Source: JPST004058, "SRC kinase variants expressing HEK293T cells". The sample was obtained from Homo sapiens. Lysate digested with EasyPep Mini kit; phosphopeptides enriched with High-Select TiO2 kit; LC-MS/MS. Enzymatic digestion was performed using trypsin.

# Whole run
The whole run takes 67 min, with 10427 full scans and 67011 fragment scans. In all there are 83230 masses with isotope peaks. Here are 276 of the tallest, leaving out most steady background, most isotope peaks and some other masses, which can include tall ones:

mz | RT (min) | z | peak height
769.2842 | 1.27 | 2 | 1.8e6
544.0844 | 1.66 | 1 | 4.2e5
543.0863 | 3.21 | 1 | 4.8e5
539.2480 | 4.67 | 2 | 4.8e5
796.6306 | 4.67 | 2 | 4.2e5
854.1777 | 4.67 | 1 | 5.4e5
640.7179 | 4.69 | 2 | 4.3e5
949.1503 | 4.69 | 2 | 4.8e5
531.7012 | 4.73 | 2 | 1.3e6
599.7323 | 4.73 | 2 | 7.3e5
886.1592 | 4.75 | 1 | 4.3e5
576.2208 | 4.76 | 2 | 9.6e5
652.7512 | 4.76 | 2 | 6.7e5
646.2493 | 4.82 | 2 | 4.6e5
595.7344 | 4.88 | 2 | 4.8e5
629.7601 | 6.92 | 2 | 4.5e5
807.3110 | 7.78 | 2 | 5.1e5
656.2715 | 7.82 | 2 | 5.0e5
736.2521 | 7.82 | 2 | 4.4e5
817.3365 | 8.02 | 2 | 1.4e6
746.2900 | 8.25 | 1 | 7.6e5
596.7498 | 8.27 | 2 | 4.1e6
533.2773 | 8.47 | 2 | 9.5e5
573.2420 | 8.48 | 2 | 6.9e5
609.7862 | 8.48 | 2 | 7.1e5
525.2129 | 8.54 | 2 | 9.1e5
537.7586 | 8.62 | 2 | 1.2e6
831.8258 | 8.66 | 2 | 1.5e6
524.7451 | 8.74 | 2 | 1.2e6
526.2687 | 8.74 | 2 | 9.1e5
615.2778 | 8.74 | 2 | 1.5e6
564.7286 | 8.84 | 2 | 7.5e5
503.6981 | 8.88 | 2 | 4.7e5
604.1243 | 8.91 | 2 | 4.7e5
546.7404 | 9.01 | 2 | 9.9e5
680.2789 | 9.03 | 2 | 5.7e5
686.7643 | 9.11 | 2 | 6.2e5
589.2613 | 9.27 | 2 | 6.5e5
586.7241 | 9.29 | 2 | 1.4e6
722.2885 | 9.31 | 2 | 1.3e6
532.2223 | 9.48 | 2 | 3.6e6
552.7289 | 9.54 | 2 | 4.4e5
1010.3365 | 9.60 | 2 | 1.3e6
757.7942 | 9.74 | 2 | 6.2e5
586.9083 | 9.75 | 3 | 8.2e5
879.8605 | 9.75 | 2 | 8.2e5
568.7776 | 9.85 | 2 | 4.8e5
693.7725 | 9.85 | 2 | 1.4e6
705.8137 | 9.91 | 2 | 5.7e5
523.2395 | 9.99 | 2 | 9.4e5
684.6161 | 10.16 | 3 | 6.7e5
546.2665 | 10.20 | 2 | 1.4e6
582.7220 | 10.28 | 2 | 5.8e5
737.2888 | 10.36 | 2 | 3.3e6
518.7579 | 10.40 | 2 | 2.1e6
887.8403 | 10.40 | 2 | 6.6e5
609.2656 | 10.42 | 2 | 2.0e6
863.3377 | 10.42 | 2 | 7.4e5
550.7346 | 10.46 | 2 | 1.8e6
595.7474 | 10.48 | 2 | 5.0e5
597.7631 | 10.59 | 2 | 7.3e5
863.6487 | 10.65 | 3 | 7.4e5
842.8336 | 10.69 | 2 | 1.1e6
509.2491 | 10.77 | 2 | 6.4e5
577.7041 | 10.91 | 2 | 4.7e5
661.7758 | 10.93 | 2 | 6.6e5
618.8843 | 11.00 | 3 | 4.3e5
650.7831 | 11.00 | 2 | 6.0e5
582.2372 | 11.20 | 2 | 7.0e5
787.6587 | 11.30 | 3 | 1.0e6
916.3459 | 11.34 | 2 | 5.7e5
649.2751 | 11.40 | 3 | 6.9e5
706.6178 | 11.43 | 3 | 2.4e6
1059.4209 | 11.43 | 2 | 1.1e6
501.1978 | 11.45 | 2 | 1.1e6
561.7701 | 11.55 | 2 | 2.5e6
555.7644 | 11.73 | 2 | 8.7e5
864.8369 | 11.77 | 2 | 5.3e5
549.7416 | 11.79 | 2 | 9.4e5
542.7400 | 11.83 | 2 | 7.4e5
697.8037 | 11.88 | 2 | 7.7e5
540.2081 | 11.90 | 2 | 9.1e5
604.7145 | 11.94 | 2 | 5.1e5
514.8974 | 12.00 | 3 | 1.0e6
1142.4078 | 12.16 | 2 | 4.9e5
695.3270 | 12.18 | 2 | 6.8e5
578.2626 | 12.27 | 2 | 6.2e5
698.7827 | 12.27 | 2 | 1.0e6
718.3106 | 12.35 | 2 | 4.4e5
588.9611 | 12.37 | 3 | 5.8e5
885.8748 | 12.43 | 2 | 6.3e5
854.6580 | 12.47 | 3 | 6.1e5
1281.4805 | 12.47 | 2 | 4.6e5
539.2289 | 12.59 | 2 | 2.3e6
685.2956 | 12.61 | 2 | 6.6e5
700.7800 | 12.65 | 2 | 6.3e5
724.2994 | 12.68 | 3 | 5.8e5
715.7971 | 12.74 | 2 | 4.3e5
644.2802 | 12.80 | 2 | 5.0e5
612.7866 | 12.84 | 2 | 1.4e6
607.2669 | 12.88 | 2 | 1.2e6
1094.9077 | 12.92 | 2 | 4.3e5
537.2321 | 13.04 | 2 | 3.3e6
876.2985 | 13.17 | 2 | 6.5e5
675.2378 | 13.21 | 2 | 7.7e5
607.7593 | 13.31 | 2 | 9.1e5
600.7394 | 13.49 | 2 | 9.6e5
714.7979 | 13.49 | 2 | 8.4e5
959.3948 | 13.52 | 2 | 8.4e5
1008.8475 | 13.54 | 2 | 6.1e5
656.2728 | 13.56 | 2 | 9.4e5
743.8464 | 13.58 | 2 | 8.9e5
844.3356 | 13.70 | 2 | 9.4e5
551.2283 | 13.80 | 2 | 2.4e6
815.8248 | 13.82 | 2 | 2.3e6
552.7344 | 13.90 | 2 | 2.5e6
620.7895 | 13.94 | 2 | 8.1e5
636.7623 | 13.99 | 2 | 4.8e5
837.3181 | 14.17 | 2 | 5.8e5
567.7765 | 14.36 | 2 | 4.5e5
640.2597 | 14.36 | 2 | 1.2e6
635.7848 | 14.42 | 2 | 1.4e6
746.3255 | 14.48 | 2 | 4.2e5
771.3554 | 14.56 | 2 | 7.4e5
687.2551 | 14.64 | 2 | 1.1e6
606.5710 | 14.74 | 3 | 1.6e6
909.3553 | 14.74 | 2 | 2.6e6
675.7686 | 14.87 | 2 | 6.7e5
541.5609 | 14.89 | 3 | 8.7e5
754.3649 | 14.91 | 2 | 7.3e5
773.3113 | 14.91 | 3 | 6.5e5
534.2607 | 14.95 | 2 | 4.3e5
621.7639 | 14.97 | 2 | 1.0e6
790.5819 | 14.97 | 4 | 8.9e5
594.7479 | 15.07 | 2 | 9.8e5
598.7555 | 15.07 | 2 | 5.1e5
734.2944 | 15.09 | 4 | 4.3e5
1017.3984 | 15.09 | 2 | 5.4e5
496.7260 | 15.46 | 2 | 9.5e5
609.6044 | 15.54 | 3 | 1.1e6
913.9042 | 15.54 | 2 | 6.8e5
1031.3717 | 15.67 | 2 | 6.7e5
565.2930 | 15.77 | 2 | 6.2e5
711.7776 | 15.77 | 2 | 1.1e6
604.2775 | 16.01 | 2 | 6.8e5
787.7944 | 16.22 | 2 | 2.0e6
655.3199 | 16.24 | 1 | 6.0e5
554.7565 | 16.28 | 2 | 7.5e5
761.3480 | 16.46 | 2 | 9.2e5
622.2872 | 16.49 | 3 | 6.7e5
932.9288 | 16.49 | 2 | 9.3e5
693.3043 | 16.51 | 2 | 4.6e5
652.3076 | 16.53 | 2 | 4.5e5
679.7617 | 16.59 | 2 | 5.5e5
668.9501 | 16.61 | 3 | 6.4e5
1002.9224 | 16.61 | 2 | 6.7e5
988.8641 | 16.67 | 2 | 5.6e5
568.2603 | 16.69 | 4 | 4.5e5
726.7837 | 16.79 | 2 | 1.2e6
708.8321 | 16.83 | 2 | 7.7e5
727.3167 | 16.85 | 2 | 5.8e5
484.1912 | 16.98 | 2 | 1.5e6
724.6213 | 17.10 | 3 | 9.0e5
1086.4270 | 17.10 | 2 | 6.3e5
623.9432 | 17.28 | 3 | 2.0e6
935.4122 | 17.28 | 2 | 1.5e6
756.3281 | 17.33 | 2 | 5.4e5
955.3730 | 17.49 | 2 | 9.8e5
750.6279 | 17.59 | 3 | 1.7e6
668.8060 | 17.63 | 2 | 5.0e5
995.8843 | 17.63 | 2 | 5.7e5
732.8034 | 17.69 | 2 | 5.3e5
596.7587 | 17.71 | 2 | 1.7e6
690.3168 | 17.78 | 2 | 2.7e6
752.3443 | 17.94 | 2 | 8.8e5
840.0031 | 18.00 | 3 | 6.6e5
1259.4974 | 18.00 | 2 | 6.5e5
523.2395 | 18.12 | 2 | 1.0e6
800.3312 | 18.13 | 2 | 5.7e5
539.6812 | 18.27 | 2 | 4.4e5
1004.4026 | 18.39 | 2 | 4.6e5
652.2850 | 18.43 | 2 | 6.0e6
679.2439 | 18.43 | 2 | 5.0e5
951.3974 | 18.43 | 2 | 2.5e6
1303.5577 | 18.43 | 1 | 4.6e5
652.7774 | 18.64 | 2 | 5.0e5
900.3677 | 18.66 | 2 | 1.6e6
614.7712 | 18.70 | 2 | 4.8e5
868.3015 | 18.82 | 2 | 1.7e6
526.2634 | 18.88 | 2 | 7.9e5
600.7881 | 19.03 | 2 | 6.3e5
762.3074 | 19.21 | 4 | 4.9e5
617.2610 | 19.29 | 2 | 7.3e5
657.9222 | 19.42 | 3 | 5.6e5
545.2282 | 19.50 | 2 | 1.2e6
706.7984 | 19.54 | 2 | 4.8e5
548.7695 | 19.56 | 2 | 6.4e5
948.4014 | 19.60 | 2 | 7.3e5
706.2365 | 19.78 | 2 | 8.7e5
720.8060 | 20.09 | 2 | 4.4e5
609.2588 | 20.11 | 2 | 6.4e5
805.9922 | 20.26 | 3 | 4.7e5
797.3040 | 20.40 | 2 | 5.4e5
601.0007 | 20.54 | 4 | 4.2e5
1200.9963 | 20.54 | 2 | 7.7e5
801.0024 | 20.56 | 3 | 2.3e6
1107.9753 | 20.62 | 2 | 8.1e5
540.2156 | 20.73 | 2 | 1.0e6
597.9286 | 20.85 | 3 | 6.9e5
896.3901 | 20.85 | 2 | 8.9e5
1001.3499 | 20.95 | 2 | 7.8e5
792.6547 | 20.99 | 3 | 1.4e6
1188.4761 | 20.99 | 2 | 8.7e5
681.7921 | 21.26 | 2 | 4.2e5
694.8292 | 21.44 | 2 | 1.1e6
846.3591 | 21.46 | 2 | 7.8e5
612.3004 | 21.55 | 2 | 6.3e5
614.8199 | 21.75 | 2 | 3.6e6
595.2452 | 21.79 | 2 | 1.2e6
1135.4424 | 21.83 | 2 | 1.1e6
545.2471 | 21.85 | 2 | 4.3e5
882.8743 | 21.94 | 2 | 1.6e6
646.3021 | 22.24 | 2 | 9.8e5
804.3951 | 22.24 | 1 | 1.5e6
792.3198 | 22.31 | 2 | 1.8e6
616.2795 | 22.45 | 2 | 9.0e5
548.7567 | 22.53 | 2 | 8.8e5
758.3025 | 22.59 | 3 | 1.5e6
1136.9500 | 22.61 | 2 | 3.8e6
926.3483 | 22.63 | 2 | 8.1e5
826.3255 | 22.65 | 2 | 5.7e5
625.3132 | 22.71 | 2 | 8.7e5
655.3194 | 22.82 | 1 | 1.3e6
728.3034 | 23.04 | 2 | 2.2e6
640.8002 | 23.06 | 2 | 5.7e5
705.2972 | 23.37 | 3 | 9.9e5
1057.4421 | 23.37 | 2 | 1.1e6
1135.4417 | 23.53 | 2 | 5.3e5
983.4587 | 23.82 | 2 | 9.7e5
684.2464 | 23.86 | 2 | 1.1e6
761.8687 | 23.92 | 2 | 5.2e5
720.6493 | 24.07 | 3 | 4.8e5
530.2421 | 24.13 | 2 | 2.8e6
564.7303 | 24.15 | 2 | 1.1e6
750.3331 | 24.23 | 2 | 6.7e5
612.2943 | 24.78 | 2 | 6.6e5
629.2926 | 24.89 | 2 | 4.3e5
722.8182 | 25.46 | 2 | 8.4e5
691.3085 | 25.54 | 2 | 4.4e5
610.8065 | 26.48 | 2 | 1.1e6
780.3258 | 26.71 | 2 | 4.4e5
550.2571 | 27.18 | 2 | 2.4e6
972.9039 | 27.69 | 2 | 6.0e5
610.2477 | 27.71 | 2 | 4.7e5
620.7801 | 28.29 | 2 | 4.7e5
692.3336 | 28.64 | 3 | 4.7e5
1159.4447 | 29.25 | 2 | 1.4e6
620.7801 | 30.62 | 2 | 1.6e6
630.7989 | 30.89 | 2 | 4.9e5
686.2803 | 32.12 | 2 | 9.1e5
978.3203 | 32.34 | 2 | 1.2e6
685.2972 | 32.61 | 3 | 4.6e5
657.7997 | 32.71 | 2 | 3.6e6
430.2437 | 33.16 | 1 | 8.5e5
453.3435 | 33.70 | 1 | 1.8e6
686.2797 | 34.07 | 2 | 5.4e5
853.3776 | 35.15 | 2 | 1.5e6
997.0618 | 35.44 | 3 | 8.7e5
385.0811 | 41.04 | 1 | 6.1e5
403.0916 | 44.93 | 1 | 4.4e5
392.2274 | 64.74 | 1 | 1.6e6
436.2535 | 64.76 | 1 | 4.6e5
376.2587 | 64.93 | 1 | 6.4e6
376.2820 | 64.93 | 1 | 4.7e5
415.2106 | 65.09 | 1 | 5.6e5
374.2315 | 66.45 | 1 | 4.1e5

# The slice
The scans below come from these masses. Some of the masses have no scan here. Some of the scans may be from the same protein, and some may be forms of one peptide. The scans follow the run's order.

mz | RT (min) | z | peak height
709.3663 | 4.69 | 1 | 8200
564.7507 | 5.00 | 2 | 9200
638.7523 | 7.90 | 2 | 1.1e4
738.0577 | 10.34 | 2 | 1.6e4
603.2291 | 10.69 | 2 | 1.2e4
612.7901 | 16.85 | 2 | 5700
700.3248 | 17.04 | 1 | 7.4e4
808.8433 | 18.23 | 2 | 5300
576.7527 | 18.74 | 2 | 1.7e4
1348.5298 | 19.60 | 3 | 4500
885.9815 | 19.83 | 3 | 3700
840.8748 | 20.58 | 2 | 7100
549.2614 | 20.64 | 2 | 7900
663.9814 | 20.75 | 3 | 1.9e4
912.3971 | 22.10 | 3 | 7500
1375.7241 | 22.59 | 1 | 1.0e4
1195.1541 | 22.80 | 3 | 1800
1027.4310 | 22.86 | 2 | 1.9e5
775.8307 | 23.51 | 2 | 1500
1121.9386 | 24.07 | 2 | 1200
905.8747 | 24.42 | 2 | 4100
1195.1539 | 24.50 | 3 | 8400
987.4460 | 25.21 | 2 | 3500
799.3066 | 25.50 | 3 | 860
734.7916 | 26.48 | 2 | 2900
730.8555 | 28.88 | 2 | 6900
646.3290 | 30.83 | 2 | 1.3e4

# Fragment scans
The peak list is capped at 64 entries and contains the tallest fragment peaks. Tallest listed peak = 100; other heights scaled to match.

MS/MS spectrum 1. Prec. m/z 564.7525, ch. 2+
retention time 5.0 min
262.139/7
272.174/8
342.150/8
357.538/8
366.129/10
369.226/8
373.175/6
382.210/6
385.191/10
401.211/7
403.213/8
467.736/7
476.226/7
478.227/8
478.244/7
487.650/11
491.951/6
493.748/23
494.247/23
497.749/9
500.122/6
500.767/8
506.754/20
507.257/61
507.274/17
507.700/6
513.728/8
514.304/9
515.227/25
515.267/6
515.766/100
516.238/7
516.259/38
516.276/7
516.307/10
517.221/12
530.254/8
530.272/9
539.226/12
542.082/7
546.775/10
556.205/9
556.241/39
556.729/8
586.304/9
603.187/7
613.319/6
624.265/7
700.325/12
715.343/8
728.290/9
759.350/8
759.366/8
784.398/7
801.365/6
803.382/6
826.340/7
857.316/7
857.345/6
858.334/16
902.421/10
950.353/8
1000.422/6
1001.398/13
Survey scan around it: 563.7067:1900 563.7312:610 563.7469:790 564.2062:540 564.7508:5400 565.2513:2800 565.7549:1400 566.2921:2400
Interpreted peaks:
272.174 y2 +PR
401.211 y3 +E
530.254 y4 +E
728.290 b6
857.316 b7 +E
700.325 y6-H3PO4
801.365 y7-H3PO4
902.421 y8-H3PO4
759.350 b7-H3PO4
515.766 precursor-H3PO4^2+
556.241 precursor-NH3^2+
Possible identities:
1) KTTS(ph)TEEPR, likely
2) KTTST(ph)EEPR, long shot
3) KTT(ph)STEEPR, long shot
The doubt is over which residue is modified.

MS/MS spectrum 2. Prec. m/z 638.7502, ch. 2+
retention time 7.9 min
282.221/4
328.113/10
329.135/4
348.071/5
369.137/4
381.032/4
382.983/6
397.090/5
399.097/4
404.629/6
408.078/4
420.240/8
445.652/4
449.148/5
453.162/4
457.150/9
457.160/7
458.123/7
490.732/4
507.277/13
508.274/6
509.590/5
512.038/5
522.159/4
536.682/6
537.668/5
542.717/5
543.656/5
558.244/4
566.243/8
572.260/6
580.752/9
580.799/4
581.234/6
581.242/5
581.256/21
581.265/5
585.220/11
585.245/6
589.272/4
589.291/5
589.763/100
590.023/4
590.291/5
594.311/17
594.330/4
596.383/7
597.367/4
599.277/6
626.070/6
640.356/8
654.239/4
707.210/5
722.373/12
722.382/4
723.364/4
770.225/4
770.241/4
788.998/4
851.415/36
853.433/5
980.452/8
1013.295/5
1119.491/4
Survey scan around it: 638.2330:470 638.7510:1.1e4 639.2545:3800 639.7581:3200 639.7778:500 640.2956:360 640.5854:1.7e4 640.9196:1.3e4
Interpreted peaks:
420.240 y4
507.277 y5 +S
594.311 y6 +S
722.373 y7 +Q
851.415 y8 +E
980.452 y9 +E
490.732 y9^2+
770.225 b6
328.113 b3-H3PO4
408.078 b3-H2O
457.160 b4-H3PO4
585.220 b5-H3PO4
1013.295 b9-H2O
589.763 precursor-H3PO4^2+
Possible identities:
1) S(ph)EEEQSSSSVK, near certain

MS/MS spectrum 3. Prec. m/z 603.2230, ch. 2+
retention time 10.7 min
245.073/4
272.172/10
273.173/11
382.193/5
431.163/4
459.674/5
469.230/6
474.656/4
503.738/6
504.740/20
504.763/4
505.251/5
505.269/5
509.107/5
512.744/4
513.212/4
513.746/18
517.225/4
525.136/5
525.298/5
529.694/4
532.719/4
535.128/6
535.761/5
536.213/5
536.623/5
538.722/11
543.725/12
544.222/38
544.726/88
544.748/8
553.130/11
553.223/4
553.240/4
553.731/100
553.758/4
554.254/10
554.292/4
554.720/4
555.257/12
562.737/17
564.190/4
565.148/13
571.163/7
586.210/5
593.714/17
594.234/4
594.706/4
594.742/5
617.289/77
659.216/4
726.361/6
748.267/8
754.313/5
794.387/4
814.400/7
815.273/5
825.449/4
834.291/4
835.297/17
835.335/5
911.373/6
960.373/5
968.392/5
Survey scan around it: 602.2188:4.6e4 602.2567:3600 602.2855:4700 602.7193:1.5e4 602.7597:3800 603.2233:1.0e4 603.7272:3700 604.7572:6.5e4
Interpreted peaks:
617.289 y5
245.073 b2 +ED
529.694 y8-H2O^2+
594.706 precursor-NH3^2+
Possible identities:
1) EDT(ph)YPEESR, toss-up
2) EDTY(ph)PEESR, toss-up
The doubt is over which residue is modified.

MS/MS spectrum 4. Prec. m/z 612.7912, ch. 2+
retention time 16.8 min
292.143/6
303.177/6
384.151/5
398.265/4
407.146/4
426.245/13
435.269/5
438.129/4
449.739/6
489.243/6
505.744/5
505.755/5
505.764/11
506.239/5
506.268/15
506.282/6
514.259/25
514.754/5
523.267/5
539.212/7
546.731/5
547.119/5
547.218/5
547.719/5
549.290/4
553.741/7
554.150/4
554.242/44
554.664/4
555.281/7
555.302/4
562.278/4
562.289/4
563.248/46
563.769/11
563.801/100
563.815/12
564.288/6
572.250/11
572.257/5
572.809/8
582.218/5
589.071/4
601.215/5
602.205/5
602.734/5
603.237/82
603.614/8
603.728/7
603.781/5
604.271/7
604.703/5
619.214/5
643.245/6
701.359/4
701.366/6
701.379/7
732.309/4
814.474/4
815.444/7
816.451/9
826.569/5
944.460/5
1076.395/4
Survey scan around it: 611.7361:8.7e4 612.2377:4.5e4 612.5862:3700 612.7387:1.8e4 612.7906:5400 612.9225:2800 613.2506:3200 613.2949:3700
Interpreted peaks:
701.359 y6
426.245 b4-H3PO4
563.801 precursor-H3PO4^2+
603.781 precursor-H2O^2+
604.271 precursor-NH3^2+
Possible identities:
1) RSS(ph)LPVSNER, long shot
2) RS(ph)SLPVSNER, long shot
The doubt is over which residue is modified.

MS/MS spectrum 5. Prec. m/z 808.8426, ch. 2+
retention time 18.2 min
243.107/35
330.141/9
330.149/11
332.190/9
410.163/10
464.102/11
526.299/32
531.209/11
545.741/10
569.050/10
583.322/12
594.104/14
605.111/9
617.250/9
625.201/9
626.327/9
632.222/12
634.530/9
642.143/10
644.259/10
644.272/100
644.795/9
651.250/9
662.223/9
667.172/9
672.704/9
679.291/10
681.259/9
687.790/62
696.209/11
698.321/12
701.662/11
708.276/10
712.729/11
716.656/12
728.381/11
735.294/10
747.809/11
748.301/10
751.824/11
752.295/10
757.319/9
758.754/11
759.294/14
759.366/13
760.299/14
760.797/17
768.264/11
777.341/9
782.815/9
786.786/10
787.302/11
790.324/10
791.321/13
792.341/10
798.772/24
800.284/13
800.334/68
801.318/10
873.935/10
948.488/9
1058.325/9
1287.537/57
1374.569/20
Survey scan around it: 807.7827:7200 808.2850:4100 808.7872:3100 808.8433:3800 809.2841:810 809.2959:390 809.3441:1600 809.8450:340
Interpreted peaks:
332.190 y3 +QGK
526.299 y5 +PP
583.322 y6 +G
1287.537 y11
644.272 y11^2+
1374.569 y12 +S
687.790 y12^2+
751.824 y13^2+ +Q
243.107 b2 +NQ
330.141 b3 +S
410.163 b4-NH3
800.334 precursor-NH3^2+
Possible identities:
1) NQSPY(ph)SNYGPPQGK, toss-up
2) NQSPYS(ph)NYGPPQGK, long shot
3) NQSPYSNY(ph)GPPQGK, long shot
The doubt is over which residue is modified.

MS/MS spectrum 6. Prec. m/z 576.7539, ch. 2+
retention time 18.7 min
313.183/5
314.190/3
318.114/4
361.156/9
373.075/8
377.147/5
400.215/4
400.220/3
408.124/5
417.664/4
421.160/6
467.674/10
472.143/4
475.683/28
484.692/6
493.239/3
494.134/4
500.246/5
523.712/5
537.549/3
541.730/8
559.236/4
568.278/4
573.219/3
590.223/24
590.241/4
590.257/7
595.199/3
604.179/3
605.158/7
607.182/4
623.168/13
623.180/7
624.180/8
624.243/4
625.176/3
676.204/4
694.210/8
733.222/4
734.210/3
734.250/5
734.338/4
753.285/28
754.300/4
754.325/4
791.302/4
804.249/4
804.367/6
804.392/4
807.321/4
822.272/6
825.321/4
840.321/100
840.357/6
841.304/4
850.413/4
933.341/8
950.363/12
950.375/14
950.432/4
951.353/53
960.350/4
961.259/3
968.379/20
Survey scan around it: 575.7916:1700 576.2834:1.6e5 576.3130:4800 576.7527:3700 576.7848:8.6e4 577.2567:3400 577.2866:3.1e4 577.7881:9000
Interpreted peaks:
590.223 y4
753.285 y5 +Y
377.147 y5^2+
840.321 y6 +S
968.379 y7 +Q
484.692 y7^2+
313.183 b3 +ALQ
400.220 b4 +S
950.363 y7-H2O
951.353 y7-NH3
475.683 y7-H2O^2+
494.134 int(SYY(ph))
607.182 int(YY(ph)EA)
Possible identities:
1) ALQSYY(ph)EAK, near certain

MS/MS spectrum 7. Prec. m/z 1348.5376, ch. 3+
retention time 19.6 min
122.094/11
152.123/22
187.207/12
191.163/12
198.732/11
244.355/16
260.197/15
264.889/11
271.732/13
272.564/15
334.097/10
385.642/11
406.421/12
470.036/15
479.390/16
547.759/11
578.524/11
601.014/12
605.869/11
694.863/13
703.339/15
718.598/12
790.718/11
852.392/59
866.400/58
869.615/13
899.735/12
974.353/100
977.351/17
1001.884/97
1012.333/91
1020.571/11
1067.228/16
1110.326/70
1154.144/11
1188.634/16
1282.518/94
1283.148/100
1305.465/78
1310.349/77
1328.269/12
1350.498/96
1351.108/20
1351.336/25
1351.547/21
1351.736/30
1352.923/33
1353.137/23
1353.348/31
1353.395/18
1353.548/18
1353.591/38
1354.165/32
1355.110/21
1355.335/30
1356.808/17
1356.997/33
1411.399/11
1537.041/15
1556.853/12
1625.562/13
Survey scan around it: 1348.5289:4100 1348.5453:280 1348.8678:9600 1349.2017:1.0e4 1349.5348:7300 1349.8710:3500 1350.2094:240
Interpreted peaks:
866.400 y9
852.392 b8
1282.518 b12
1353.548 b13 +A
Possible identities:
1) LHSAEQDADDEAADDTDDTSSVTSSASSTTS(ph)SQSGSGTSR, long shot
2) LHSAEQDADDEAADDTDDTSSVTSSASST(ph)TSSQSGSGTSR, long shot
3) LHSAEQDADDEAADDTDDTSSVTSSASS(ph)TTSSQSGSGTSR, long shot
4) LHSAEQDADDEAADDTDDTSSVTSSAS(ph)STTSSQSGSGTSR, long shot
The doubt is over which residue is modified.

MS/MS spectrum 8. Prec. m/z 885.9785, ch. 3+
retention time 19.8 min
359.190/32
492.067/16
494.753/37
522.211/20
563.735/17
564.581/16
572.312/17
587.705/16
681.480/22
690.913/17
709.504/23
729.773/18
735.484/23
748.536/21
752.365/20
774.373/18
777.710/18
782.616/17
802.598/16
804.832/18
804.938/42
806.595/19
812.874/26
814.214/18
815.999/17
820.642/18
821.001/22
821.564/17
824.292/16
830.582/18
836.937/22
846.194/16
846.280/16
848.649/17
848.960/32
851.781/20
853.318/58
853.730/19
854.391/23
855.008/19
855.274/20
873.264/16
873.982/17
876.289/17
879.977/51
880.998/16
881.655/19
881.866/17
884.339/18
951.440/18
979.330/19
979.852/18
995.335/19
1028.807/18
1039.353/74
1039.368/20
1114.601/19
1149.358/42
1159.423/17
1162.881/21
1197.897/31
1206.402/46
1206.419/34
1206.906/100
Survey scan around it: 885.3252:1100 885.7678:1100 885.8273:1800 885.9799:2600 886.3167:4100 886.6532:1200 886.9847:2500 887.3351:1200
Interpreted peaks:
359.190 y3 +PDK
1039.353 y16^2+
1162.881 y18^2+ +C(cam)S
1206.402 y19^2+ +S
1149.358 b18^2+
1197.897 b19^2+ +P
884.339 y14-H3PO4^2+
1206.419 b20-H3PO4^2+
853.318 precursor-H3PO4^3+
879.977 precursor-H2O^3+
1206.906 y19^2+ M+1
Possible identities:
1) IMSC(cam)SPDTQC(cam)S(ph)RDHS(ph)MEDPDK, toss-up
2) IMSC(cam)SPDT(ph)QC(cam)SRDHS(ph)MEDPDK, long shot
3) IMSC(cam)SPDT(ph)QC(cam)S(ph)RDHSMEDPDK, long shot
The doubt is over which residue is modified.

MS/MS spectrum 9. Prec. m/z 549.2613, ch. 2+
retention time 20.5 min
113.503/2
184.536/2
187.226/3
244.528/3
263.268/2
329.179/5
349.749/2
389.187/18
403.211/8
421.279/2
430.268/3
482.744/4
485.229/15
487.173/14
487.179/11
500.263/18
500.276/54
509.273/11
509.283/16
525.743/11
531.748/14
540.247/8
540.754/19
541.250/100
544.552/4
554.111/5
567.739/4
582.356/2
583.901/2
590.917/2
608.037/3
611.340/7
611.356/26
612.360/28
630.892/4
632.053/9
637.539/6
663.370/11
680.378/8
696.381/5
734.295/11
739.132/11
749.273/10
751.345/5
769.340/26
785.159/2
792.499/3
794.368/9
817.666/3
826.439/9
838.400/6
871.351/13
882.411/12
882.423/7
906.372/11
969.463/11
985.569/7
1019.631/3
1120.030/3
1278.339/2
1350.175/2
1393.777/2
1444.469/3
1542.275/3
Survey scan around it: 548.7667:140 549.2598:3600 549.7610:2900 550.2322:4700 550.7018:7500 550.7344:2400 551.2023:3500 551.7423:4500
Interpreted peaks:
769.340 y5
882.423 y6 +L
969.463 y7 +S
485.229 y7^2+
329.179 b3 +QSL
906.372 b7-NH3
500.276 precursor-H3PO4^2+
540.247 precursor-H2O^2+
540.754 precursor-NH3^2+
Possible identities:
1) QSLHTY(ph)LR, likely

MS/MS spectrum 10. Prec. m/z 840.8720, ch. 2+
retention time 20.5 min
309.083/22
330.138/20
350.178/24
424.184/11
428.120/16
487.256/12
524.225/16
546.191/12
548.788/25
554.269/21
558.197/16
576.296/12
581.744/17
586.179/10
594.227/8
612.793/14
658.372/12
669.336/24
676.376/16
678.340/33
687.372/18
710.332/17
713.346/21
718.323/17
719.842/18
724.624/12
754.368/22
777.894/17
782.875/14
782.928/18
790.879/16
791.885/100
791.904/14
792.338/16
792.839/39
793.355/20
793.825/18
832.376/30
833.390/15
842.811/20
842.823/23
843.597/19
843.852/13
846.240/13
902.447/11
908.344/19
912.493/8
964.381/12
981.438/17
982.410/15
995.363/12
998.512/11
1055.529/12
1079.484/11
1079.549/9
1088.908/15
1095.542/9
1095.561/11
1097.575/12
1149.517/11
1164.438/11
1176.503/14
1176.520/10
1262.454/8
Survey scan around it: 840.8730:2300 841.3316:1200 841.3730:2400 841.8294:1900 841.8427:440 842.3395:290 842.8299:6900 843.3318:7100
Interpreted peaks:
487.256 y4
687.372 y6 +LS
998.512 y9 +SHS
1095.561 y10 +P
718.323 y12^2+ +PY(ph)
586.179 b5
558.197 a5
791.885 precursor-H3PO4^2+
832.376 precursor-NH3^2+
Possible identities:
1) SASPY(ph)PSHSLSSPQR, long shot
2) SAS(ph)PYPSHSLSSPQR, long shot
3) S(ph)ASPYPSHSLSSPQR, long shot
The doubt is over which residue is modified.

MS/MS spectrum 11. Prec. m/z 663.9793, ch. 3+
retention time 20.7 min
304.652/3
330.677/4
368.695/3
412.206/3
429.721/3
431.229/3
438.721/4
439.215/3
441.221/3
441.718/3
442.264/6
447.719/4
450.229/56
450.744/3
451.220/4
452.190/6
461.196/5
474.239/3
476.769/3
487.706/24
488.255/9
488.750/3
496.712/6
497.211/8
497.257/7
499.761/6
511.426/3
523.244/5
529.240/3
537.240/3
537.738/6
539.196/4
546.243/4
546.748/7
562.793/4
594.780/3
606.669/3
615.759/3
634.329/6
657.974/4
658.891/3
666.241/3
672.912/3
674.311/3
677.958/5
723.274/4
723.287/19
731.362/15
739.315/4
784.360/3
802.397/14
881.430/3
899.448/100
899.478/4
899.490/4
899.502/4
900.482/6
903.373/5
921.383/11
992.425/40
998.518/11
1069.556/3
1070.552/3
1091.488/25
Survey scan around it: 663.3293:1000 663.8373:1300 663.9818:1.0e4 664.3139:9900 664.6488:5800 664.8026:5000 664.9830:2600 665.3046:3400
Interpreted peaks:
442.264 y4
731.362 y7 +SDS
802.397 y8 +A
899.448 y9 +P
450.229 y9^2+
998.518 y10 +V
499.761 y10^2+
1069.556 y11 +A
634.329 y13^2+ +PT
539.196 b4
723.287 b6 +PS
921.383 b8 +PT
461.196 b8^2+
992.425 b9 +A
496.712 b9^2+
1091.488 b10 +V
546.243 b10^2+
594.780 b11^2+ +P
881.430 y9-H2O
441.718 y9-NH3^2+
441.221 b4-H3PO4
903.373 b8-H2O
412.206 b8-H3PO4^2+
452.190 b8-H2O^2+
447.719 b9-H3PO4^2+
487.706 b9-H2O^2+
497.257 b10-H3PO4^2+
537.240 b10-H2O^2+
537.738 b10-NH3^2+
657.974 precursor-H2O^3+
1070.552 y11 M+1
Possible identities:
1) RS(ph)SQPSPTAVPASDSPPTK, toss-up
2) RSS(ph)QPSPTAVPASDSPPTK, long shot
3) RSSQPS(ph)PTAVPASDSPPTK, long shot
The doubt is over which residue is modified.

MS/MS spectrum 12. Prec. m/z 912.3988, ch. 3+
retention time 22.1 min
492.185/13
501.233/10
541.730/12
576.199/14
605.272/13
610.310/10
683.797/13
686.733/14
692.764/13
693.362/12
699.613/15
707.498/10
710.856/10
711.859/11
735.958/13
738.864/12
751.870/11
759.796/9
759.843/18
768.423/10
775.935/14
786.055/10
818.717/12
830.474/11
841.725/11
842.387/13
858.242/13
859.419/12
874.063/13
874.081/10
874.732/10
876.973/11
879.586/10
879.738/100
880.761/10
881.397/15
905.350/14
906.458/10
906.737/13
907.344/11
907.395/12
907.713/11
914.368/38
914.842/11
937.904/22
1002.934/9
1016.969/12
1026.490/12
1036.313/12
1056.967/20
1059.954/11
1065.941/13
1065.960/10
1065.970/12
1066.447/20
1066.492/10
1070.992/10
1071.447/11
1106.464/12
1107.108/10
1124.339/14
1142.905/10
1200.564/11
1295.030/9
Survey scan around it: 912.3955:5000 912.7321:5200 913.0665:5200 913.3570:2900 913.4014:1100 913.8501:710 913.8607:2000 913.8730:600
Interpreted peaks:
759.843 y12^2+
1065.960 y17^2+
818.717 y20^3+ +PII
492.185 b5
605.272 b6 +I
1295.030 b22^2+
710.856 y12-H3PO4^2+
1016.969 y17-H3PO4^2+
1056.967 y17-H2O^2+
1071.447 b10-NH3
879.738 precursor-H3PO4^3+
906.737 precursor-NH3^3+
Possible identities:
1) GGS(ph)PIIQEPEEPSEHREESS(ph)PRK, toss-up
2) GGS(ph)PIIQEPEEPS(ph)EHREESSPRK, long shot
3) GGS(ph)PIIQEPEEPSEHREES(ph)SPRK, long shot
The doubt is over which residue is modified.

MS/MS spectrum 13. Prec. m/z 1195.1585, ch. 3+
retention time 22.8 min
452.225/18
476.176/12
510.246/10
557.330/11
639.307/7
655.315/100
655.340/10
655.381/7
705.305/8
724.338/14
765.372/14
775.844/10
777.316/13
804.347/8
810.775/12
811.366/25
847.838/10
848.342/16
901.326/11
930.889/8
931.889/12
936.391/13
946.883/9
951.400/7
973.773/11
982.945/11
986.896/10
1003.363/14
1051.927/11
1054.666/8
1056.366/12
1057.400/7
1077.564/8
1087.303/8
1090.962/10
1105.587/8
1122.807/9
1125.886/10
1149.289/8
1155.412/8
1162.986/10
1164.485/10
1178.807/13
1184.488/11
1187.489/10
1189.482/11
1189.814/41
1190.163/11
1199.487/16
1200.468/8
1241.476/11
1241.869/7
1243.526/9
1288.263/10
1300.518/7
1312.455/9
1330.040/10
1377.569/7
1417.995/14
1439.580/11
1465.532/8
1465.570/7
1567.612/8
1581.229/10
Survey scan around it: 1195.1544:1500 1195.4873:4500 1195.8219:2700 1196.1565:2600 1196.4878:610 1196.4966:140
Interpreted peaks:
452.225 y4
724.338 y7 +SQG
811.366 y8 +S
847.838 y16^2+
1199.487 y23^2+
476.176 b5-NH3
1189.482 precursor-NH3^3+
848.342 y16^2+ M+1
1189.814 precursor-NH3^3+ M+1
Possible identities:
1) QGGYSQSNYNSPGSGQNYSGPPSSY(ph)QSSQGGYGR, long shot
2) QGGYSQSNYNSPGSGQNY(ph)SGPPSSYQSSQGGYGR, long shot
3) QGGYSQSNYNSPGSGQNYSGPPSS(ph)YQSSQGGYGR, long shot
The doubt is over which residue is modified.

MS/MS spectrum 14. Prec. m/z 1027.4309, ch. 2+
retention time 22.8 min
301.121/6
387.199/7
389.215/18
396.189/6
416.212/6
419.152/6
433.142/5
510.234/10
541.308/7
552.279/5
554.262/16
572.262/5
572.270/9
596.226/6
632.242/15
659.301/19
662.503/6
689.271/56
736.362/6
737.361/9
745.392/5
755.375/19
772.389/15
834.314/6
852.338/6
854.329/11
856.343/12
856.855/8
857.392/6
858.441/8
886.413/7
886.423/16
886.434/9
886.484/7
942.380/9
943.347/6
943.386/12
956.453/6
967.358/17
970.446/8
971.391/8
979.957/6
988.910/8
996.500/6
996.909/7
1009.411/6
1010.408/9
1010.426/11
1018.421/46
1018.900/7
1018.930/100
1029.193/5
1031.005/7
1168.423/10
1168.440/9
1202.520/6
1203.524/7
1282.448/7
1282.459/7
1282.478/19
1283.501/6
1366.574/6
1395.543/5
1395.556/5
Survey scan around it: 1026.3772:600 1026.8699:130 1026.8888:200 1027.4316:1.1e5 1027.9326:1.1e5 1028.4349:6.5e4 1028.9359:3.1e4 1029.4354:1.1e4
Interpreted peaks:
389.215 y4
632.242 y5 +Y(ph)
689.271 y6 +G
852.338 y7 +Y
967.358 y8 +D
1168.423 y10 +SN
1282.478 y11 +N
1395.556 y12 +L
856.343 y16^2+
942.380 y18^2+ +GD
572.270 b7
659.301 b8 +S
772.389 b9 +L
886.423 b10 +N
1202.520 b13 +SND
396.189 b5-H2O
554.262 b7-H2O
1018.421 precursor-H2O^2+
1018.930 precursor-NH3^2+
416.212 int(TSLN)
1203.524 b13 M+1
Possible identities:
1) IGGDAGTSLNSNDYGY(ph)GGQK, very likely
2) IGGDAGTSLNSNDY(ph)GYGGQK, long shot
The doubt is over which residue is modified.

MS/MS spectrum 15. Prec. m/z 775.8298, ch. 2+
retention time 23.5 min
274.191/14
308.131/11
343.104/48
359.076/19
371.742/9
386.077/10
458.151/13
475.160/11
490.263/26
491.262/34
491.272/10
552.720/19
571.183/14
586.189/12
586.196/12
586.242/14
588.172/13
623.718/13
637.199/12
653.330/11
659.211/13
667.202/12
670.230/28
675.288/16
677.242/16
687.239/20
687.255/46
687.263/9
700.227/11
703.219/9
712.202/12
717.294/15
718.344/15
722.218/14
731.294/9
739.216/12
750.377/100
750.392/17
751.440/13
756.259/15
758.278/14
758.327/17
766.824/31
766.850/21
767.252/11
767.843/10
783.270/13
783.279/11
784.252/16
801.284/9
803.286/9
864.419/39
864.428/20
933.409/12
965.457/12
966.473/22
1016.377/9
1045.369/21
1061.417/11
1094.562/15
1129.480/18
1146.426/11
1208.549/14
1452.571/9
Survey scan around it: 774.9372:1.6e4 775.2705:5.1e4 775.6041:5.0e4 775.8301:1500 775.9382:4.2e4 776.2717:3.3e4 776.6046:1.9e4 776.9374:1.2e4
Interpreted peaks:
274.191 y2 +VR
490.263 y4 +TD
653.330 y5 +Y
750.377 y6 +P
864.419 y7 +N
965.457 y8 +T
1208.549 y10 +DQ
343.104 b2 +VY(ph)
586.189 b4 +DQ
687.239 b5 +T
801.284 b6 +N
1061.417 b8 +PY
717.294 y11-H2O^2+
783.270 b6-H2O
784.252 b6-NH3
766.824 precursor-H2O^2+
588.172 int(Y(ph)DQT)
Possible identities:
1) VY(ph)DQTNPYTDVR, near certain

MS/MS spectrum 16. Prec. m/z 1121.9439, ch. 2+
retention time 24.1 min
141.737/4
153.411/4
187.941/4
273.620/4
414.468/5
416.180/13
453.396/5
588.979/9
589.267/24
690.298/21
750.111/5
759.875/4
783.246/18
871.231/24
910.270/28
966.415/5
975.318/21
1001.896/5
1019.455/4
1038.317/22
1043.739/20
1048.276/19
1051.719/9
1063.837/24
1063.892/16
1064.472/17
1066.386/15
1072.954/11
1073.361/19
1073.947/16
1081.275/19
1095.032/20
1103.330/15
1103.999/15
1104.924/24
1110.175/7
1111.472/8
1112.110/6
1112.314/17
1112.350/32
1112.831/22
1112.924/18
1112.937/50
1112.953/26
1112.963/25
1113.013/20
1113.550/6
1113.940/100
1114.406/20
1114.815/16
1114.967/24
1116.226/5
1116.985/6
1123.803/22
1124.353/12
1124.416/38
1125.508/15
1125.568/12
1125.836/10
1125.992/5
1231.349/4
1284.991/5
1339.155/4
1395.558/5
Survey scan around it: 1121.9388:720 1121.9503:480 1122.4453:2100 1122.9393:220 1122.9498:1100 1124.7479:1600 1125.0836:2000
Interpreted peaks: none made
Possible identities: no confident match

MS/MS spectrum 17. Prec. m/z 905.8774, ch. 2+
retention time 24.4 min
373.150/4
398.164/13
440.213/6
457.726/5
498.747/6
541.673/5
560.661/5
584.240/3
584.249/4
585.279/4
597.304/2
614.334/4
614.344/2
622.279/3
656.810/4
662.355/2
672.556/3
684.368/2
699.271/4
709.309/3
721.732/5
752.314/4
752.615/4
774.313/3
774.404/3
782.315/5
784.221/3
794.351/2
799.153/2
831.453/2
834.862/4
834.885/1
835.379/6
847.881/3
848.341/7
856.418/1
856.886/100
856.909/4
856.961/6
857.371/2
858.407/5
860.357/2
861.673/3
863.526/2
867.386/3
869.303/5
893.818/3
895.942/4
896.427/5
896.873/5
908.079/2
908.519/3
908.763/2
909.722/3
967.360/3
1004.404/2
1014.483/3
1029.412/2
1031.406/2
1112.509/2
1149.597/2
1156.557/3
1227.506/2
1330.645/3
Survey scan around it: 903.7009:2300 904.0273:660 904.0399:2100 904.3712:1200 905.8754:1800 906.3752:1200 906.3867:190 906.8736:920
Interpreted peaks:
614.334 y5
1227.506 y10
398.164 b4
584.249 b5 +W
699.271 b6 +D
597.304 y5-NH3
1014.483 y9-H3PO4
782.315 b7-H2O
856.886 precursor-H3PO4^2+
896.873 precursor-H2O^2+
373.150 int(AWD)
Possible identities:
1) (pyro)-QNTAWDTETS(ph)PRGER, likely
2) (pyro)-QNTAWDTET(ph)SPRGER, long shot
3) (pyro)-QNTAWDT(ph)ETSPRGER, long shot
The doubt is over which residue is modified.

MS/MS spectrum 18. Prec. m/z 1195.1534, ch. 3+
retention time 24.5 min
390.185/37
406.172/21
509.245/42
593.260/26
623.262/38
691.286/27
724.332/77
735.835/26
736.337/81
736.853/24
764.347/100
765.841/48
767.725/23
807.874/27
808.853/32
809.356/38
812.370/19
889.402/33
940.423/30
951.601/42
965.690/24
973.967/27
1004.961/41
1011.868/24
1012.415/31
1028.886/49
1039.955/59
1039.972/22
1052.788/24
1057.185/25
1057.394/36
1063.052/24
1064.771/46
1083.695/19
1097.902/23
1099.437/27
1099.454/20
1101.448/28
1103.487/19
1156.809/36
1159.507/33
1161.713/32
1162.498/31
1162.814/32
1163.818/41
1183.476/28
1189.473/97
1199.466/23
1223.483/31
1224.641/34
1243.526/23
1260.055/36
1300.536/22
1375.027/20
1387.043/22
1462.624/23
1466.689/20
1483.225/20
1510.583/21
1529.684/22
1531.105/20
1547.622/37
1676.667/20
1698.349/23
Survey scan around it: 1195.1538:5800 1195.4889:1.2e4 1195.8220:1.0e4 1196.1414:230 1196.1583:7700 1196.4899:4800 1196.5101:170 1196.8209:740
Interpreted peaks:
509.245 y5
724.332 y7 +SQ
735.835 y14^2+
764.347 y15^2+ +G
807.874 y16^2+ +S
889.402 y17^2+ +Y
1159.507 y23^2+
1260.055 y25^2+ +NS
406.172 b4
1162.498 precursor-H3PO4^3+
1189.473 precursor-NH3^3+
Possible identities:
1) QGGYSQSNY(ph)NSPGSGQNYSGPPSSYQSSQGGYGR, toss-up
2) QGGY(ph)SQSNYNSPGSGQNYSGPPSSYQSSQGGYGR, long shot
3) QGGYSQSNYNS(ph)PGSGQNYSGPPSSYQSSQGGYGR, long shot
4) QGGYSQSNYNSPGSGQNY(ph)SGPPSSYQSSQGGYGR, long shot
The doubt is over which residue is modified.

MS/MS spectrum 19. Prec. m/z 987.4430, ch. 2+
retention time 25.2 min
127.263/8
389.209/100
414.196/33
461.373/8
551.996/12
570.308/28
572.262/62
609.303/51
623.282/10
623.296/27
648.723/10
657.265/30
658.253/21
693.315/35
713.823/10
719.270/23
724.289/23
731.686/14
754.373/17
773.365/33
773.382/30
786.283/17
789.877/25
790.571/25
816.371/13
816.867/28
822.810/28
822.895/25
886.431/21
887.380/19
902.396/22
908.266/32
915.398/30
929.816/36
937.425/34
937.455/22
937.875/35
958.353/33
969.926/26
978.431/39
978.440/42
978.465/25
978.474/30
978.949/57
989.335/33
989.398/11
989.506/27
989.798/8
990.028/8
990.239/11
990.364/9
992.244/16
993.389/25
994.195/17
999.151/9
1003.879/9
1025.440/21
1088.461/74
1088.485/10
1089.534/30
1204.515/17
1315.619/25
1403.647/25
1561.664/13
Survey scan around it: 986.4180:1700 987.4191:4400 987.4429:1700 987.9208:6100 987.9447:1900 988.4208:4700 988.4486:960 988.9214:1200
Relative to scan 14, the neutral mass is about 79.98 Da lighter. The peaks in common include that scan's b7, b10 and y4. Shifted by that mass, divided by the ion's charge: that scan's y6 to 609.303, y8 to 887.380, y10 to 1088.461, y16^2+ to 816.371, y18^2+ to 902.396.
Interpreted peaks:
389.209 y4
609.303 y6 +GY
887.380 y8 +DY
1088.461 y10 +SN
816.371 y16^2+
902.396 y18^2+ +GD
414.196 b5
572.262 b7 +GT
886.431 b10 +SLN
693.315 y13-NH3^2+
754.373 b9-H2O
978.440 precursor-H2O^2+
978.949 precursor-NH3^2+
Possible identities:
1) IGGDAGTSLNSNDYGYGGQK, very likely

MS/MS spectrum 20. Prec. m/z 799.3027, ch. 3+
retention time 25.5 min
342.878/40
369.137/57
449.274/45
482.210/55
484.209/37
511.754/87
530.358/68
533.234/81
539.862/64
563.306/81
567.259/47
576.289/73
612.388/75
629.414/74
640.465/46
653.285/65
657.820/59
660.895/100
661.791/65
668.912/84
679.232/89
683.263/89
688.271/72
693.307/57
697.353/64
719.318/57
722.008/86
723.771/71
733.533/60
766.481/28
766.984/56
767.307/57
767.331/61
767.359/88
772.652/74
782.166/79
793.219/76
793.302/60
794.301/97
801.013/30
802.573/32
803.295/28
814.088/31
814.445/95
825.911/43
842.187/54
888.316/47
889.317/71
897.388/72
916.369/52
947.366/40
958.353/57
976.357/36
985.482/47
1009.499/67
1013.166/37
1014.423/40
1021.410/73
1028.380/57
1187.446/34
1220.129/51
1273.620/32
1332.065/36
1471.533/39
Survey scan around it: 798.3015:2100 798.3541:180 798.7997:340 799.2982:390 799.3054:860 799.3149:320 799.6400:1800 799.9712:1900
Interpreted peaks:
567.259 y5
369.137 b3 +C(cam)AH
888.316 b7
793.302 b13^2+
794.301 y7-NH3
Possible identities:
1) C(cam)AHLC(cam)MDSVKTS(ph)DDEVGS(ph)PK, long shot
2) C(cam)AHLC(cam)MDS(ph)VKTSDDEVGS(ph)PK, long shot
3) C(cam)AHLC(cam)MDSVKT(ph)SDDEVGS(ph)PK, long shot
4) C(cam)AHLC(cam)MDS(ph)VKTS(ph)DDEVGSPK, long shot
The doubt is over which residue is modified.

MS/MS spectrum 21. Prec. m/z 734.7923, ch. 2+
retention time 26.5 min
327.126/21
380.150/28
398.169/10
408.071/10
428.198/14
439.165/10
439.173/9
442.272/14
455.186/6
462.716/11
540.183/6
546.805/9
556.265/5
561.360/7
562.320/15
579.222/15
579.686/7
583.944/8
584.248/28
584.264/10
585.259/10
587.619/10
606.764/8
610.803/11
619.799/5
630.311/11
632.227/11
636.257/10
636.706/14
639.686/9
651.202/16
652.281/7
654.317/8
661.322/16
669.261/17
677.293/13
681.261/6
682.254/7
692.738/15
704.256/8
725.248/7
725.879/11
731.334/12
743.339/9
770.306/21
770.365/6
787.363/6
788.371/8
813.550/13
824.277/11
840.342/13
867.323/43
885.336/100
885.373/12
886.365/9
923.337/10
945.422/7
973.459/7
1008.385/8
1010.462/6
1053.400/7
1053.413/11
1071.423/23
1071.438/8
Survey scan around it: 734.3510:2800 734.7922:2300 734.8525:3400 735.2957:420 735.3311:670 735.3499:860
Interpreted peaks:
439.173 y3 +S(ph)PR
669.261 y5 +ET
770.306 y6 +T
885.336 y7 +D
1071.423 y8 +W
327.126 b3 +(pyro)-QNT
398.169 b4 +A
584.248 b5 +W
787.363 y7-H3PO4
867.323 y7-H2O
1053.400 y8-H2O
380.150 b4-H2O
681.261 b6-H2O
682.254 b6-NH3
Possible identities:
1) (pyro)-QNTAWDTETS(ph)PR, very likely

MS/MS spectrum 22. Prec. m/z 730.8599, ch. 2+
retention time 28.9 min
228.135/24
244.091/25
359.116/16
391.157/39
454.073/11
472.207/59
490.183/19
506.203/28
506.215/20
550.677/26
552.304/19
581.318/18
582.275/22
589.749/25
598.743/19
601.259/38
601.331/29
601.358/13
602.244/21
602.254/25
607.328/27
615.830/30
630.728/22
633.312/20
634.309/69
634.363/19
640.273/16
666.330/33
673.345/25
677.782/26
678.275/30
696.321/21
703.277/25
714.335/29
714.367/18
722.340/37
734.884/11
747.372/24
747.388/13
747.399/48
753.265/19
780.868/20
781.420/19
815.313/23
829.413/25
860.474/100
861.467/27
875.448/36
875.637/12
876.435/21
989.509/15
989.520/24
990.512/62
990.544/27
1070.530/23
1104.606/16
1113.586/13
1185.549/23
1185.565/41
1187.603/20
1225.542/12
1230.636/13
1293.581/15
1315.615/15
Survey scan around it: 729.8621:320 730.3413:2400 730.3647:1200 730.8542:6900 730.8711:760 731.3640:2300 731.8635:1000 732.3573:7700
Interpreted peaks:
506.215 y4
634.309 y5 +K
747.388 y6 +I
860.474 y7 +L
989.520 y8 +E
1230.636 y10 +QL
615.830 y10^2+
673.345 y11^2+ +D
359.116 b3 +DDQ
472.207 b4 +L
714.335 b6 +EL
1070.530 b9 +IKD
1185.565 b10 +D
607.328 y10-NH3^2+
696.321 b6-H2O
722.340 precursor-NH3^2+
Possible identities:
1) DDQLELIKDDEK, near certain

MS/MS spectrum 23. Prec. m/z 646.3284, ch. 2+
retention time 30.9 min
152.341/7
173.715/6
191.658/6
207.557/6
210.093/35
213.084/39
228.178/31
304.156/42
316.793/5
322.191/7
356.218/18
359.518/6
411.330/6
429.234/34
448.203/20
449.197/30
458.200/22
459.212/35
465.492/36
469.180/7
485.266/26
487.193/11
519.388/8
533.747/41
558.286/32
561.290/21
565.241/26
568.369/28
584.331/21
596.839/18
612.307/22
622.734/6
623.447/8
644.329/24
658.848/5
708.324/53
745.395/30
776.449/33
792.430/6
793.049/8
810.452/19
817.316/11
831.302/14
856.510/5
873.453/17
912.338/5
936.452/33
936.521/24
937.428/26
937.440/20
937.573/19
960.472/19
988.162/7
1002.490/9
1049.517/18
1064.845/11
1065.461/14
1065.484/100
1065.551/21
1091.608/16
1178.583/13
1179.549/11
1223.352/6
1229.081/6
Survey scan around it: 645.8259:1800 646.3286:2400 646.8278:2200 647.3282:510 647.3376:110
Interpreted peaks:
448.203 y4
561.290 y5 +I
708.324 y6 +M(ox)
936.452 y8 +EV
1065.484 y9 +E
1178.583 y10 +I
356.218 b3 +LIE
485.266 b4 +E
584.331 b5 +V
644.329 y6-CH4SO
Possible identities:
1) LIEEVM(ox)IGEDK, near certain

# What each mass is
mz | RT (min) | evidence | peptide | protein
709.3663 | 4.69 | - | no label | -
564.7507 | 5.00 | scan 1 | KTTS(ph)TEEPR (site uncertain) | VPS13D
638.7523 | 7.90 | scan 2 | S(ph)EEEQSSSSVK | HNRNPC
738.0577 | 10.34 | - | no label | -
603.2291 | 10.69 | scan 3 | EDT(ph)YPEESR (site uncertain) | ZC3H13
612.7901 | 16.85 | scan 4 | RSS(ph)LPVSNER (only a guess) | VPS13D, if the peptide is right
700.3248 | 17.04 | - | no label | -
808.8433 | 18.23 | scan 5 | NQSPY(ph)SNYGPPQGK (uncertain) | ILF3, if the peptide is right
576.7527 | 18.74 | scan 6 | ALQSYY(ph)EAK | UTP14A (or a close relative)
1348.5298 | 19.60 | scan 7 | LHSAEQDADDEAADDTDDTSSVTSSASSTTS(ph)SQSGSGTSR (only a guess) | UBE2O, if the peptide is right
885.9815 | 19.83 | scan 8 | IMSC(cam)SPDTQC(cam)S(ph)RDHS(ph)MEDPDK (site uncertain) | UBE2O
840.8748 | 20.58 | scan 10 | SASPY(ph)PSHSLSSPQR (site uncertain) | ZC3H13
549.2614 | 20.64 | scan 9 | QSLHTY(ph)LR (uncertain) | NOP56, if the peptide is right
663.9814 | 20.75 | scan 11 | RS(ph)SQPSPTAVPASDSPPTK (site uncertain) | MAP7D1
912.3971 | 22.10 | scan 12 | GGS(ph)PIIQEPEEPSEHREESS(ph)PRK (only a guess) | ANK2, if the peptide is right
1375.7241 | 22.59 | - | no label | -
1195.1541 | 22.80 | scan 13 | QGGYSQSNYNSPGSGQNYSGPPSSY(ph)QSSQGGYGR (only a guess) | ILF3, if the peptide is right
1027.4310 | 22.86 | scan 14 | IGGDAGTSLNSNDYGY(ph)GGQK (site uncertain) | FUBP1
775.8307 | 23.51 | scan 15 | VY(ph)DQTNPYTDVR | USP24
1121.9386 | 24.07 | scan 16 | no label | -
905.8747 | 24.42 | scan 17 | (pyro)-QNTAWDTETS(ph)PRGER (site uncertain) | TNRC6A
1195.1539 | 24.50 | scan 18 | QGGYSQSNY(ph)NSPGSGQNYSGPPSSYQSSQGGYGR (site uncertain) | ILF3
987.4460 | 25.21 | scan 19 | IGGDAGTSLNSNDYGYGGQK | FUBP1
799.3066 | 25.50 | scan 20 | C(cam)AHLC(cam)MDSVKTS(ph)DDEVGS(ph)PK (site uncertain) | AFTPH
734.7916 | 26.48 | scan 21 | (pyro)-QNTAWDTETS(ph)PR | TNRC6A
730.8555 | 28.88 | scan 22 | DDQLELIKDDEK | HNRNPC (or a close relative)
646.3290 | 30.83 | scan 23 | LIEEVM(ox)IGEDK | CCT2

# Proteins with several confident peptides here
- Scans 2 and 22: 2 peptides of Heterogeneous nuclear ribonucleoproteins C1/C2 (HNRNPC, P07910). These scans cover residues 233-243 and 277-288 of its 306 residues. 1 of the peptides could also come from a close relative.
- Scans 3 and 10: 2 peptides of Zinc finger CCCH domain-containing protein 13 (ZC3H13, Q5T200). These scans cover residues 370-384 and 519-527 of its 1668 residues.
- Scans 17 and 21: 2 peptides of Trinucleotide repeat-containing gene 6A protein (TNRC6A, Q8NDV7). These scans cover residues 730-744 of its 1962 residues.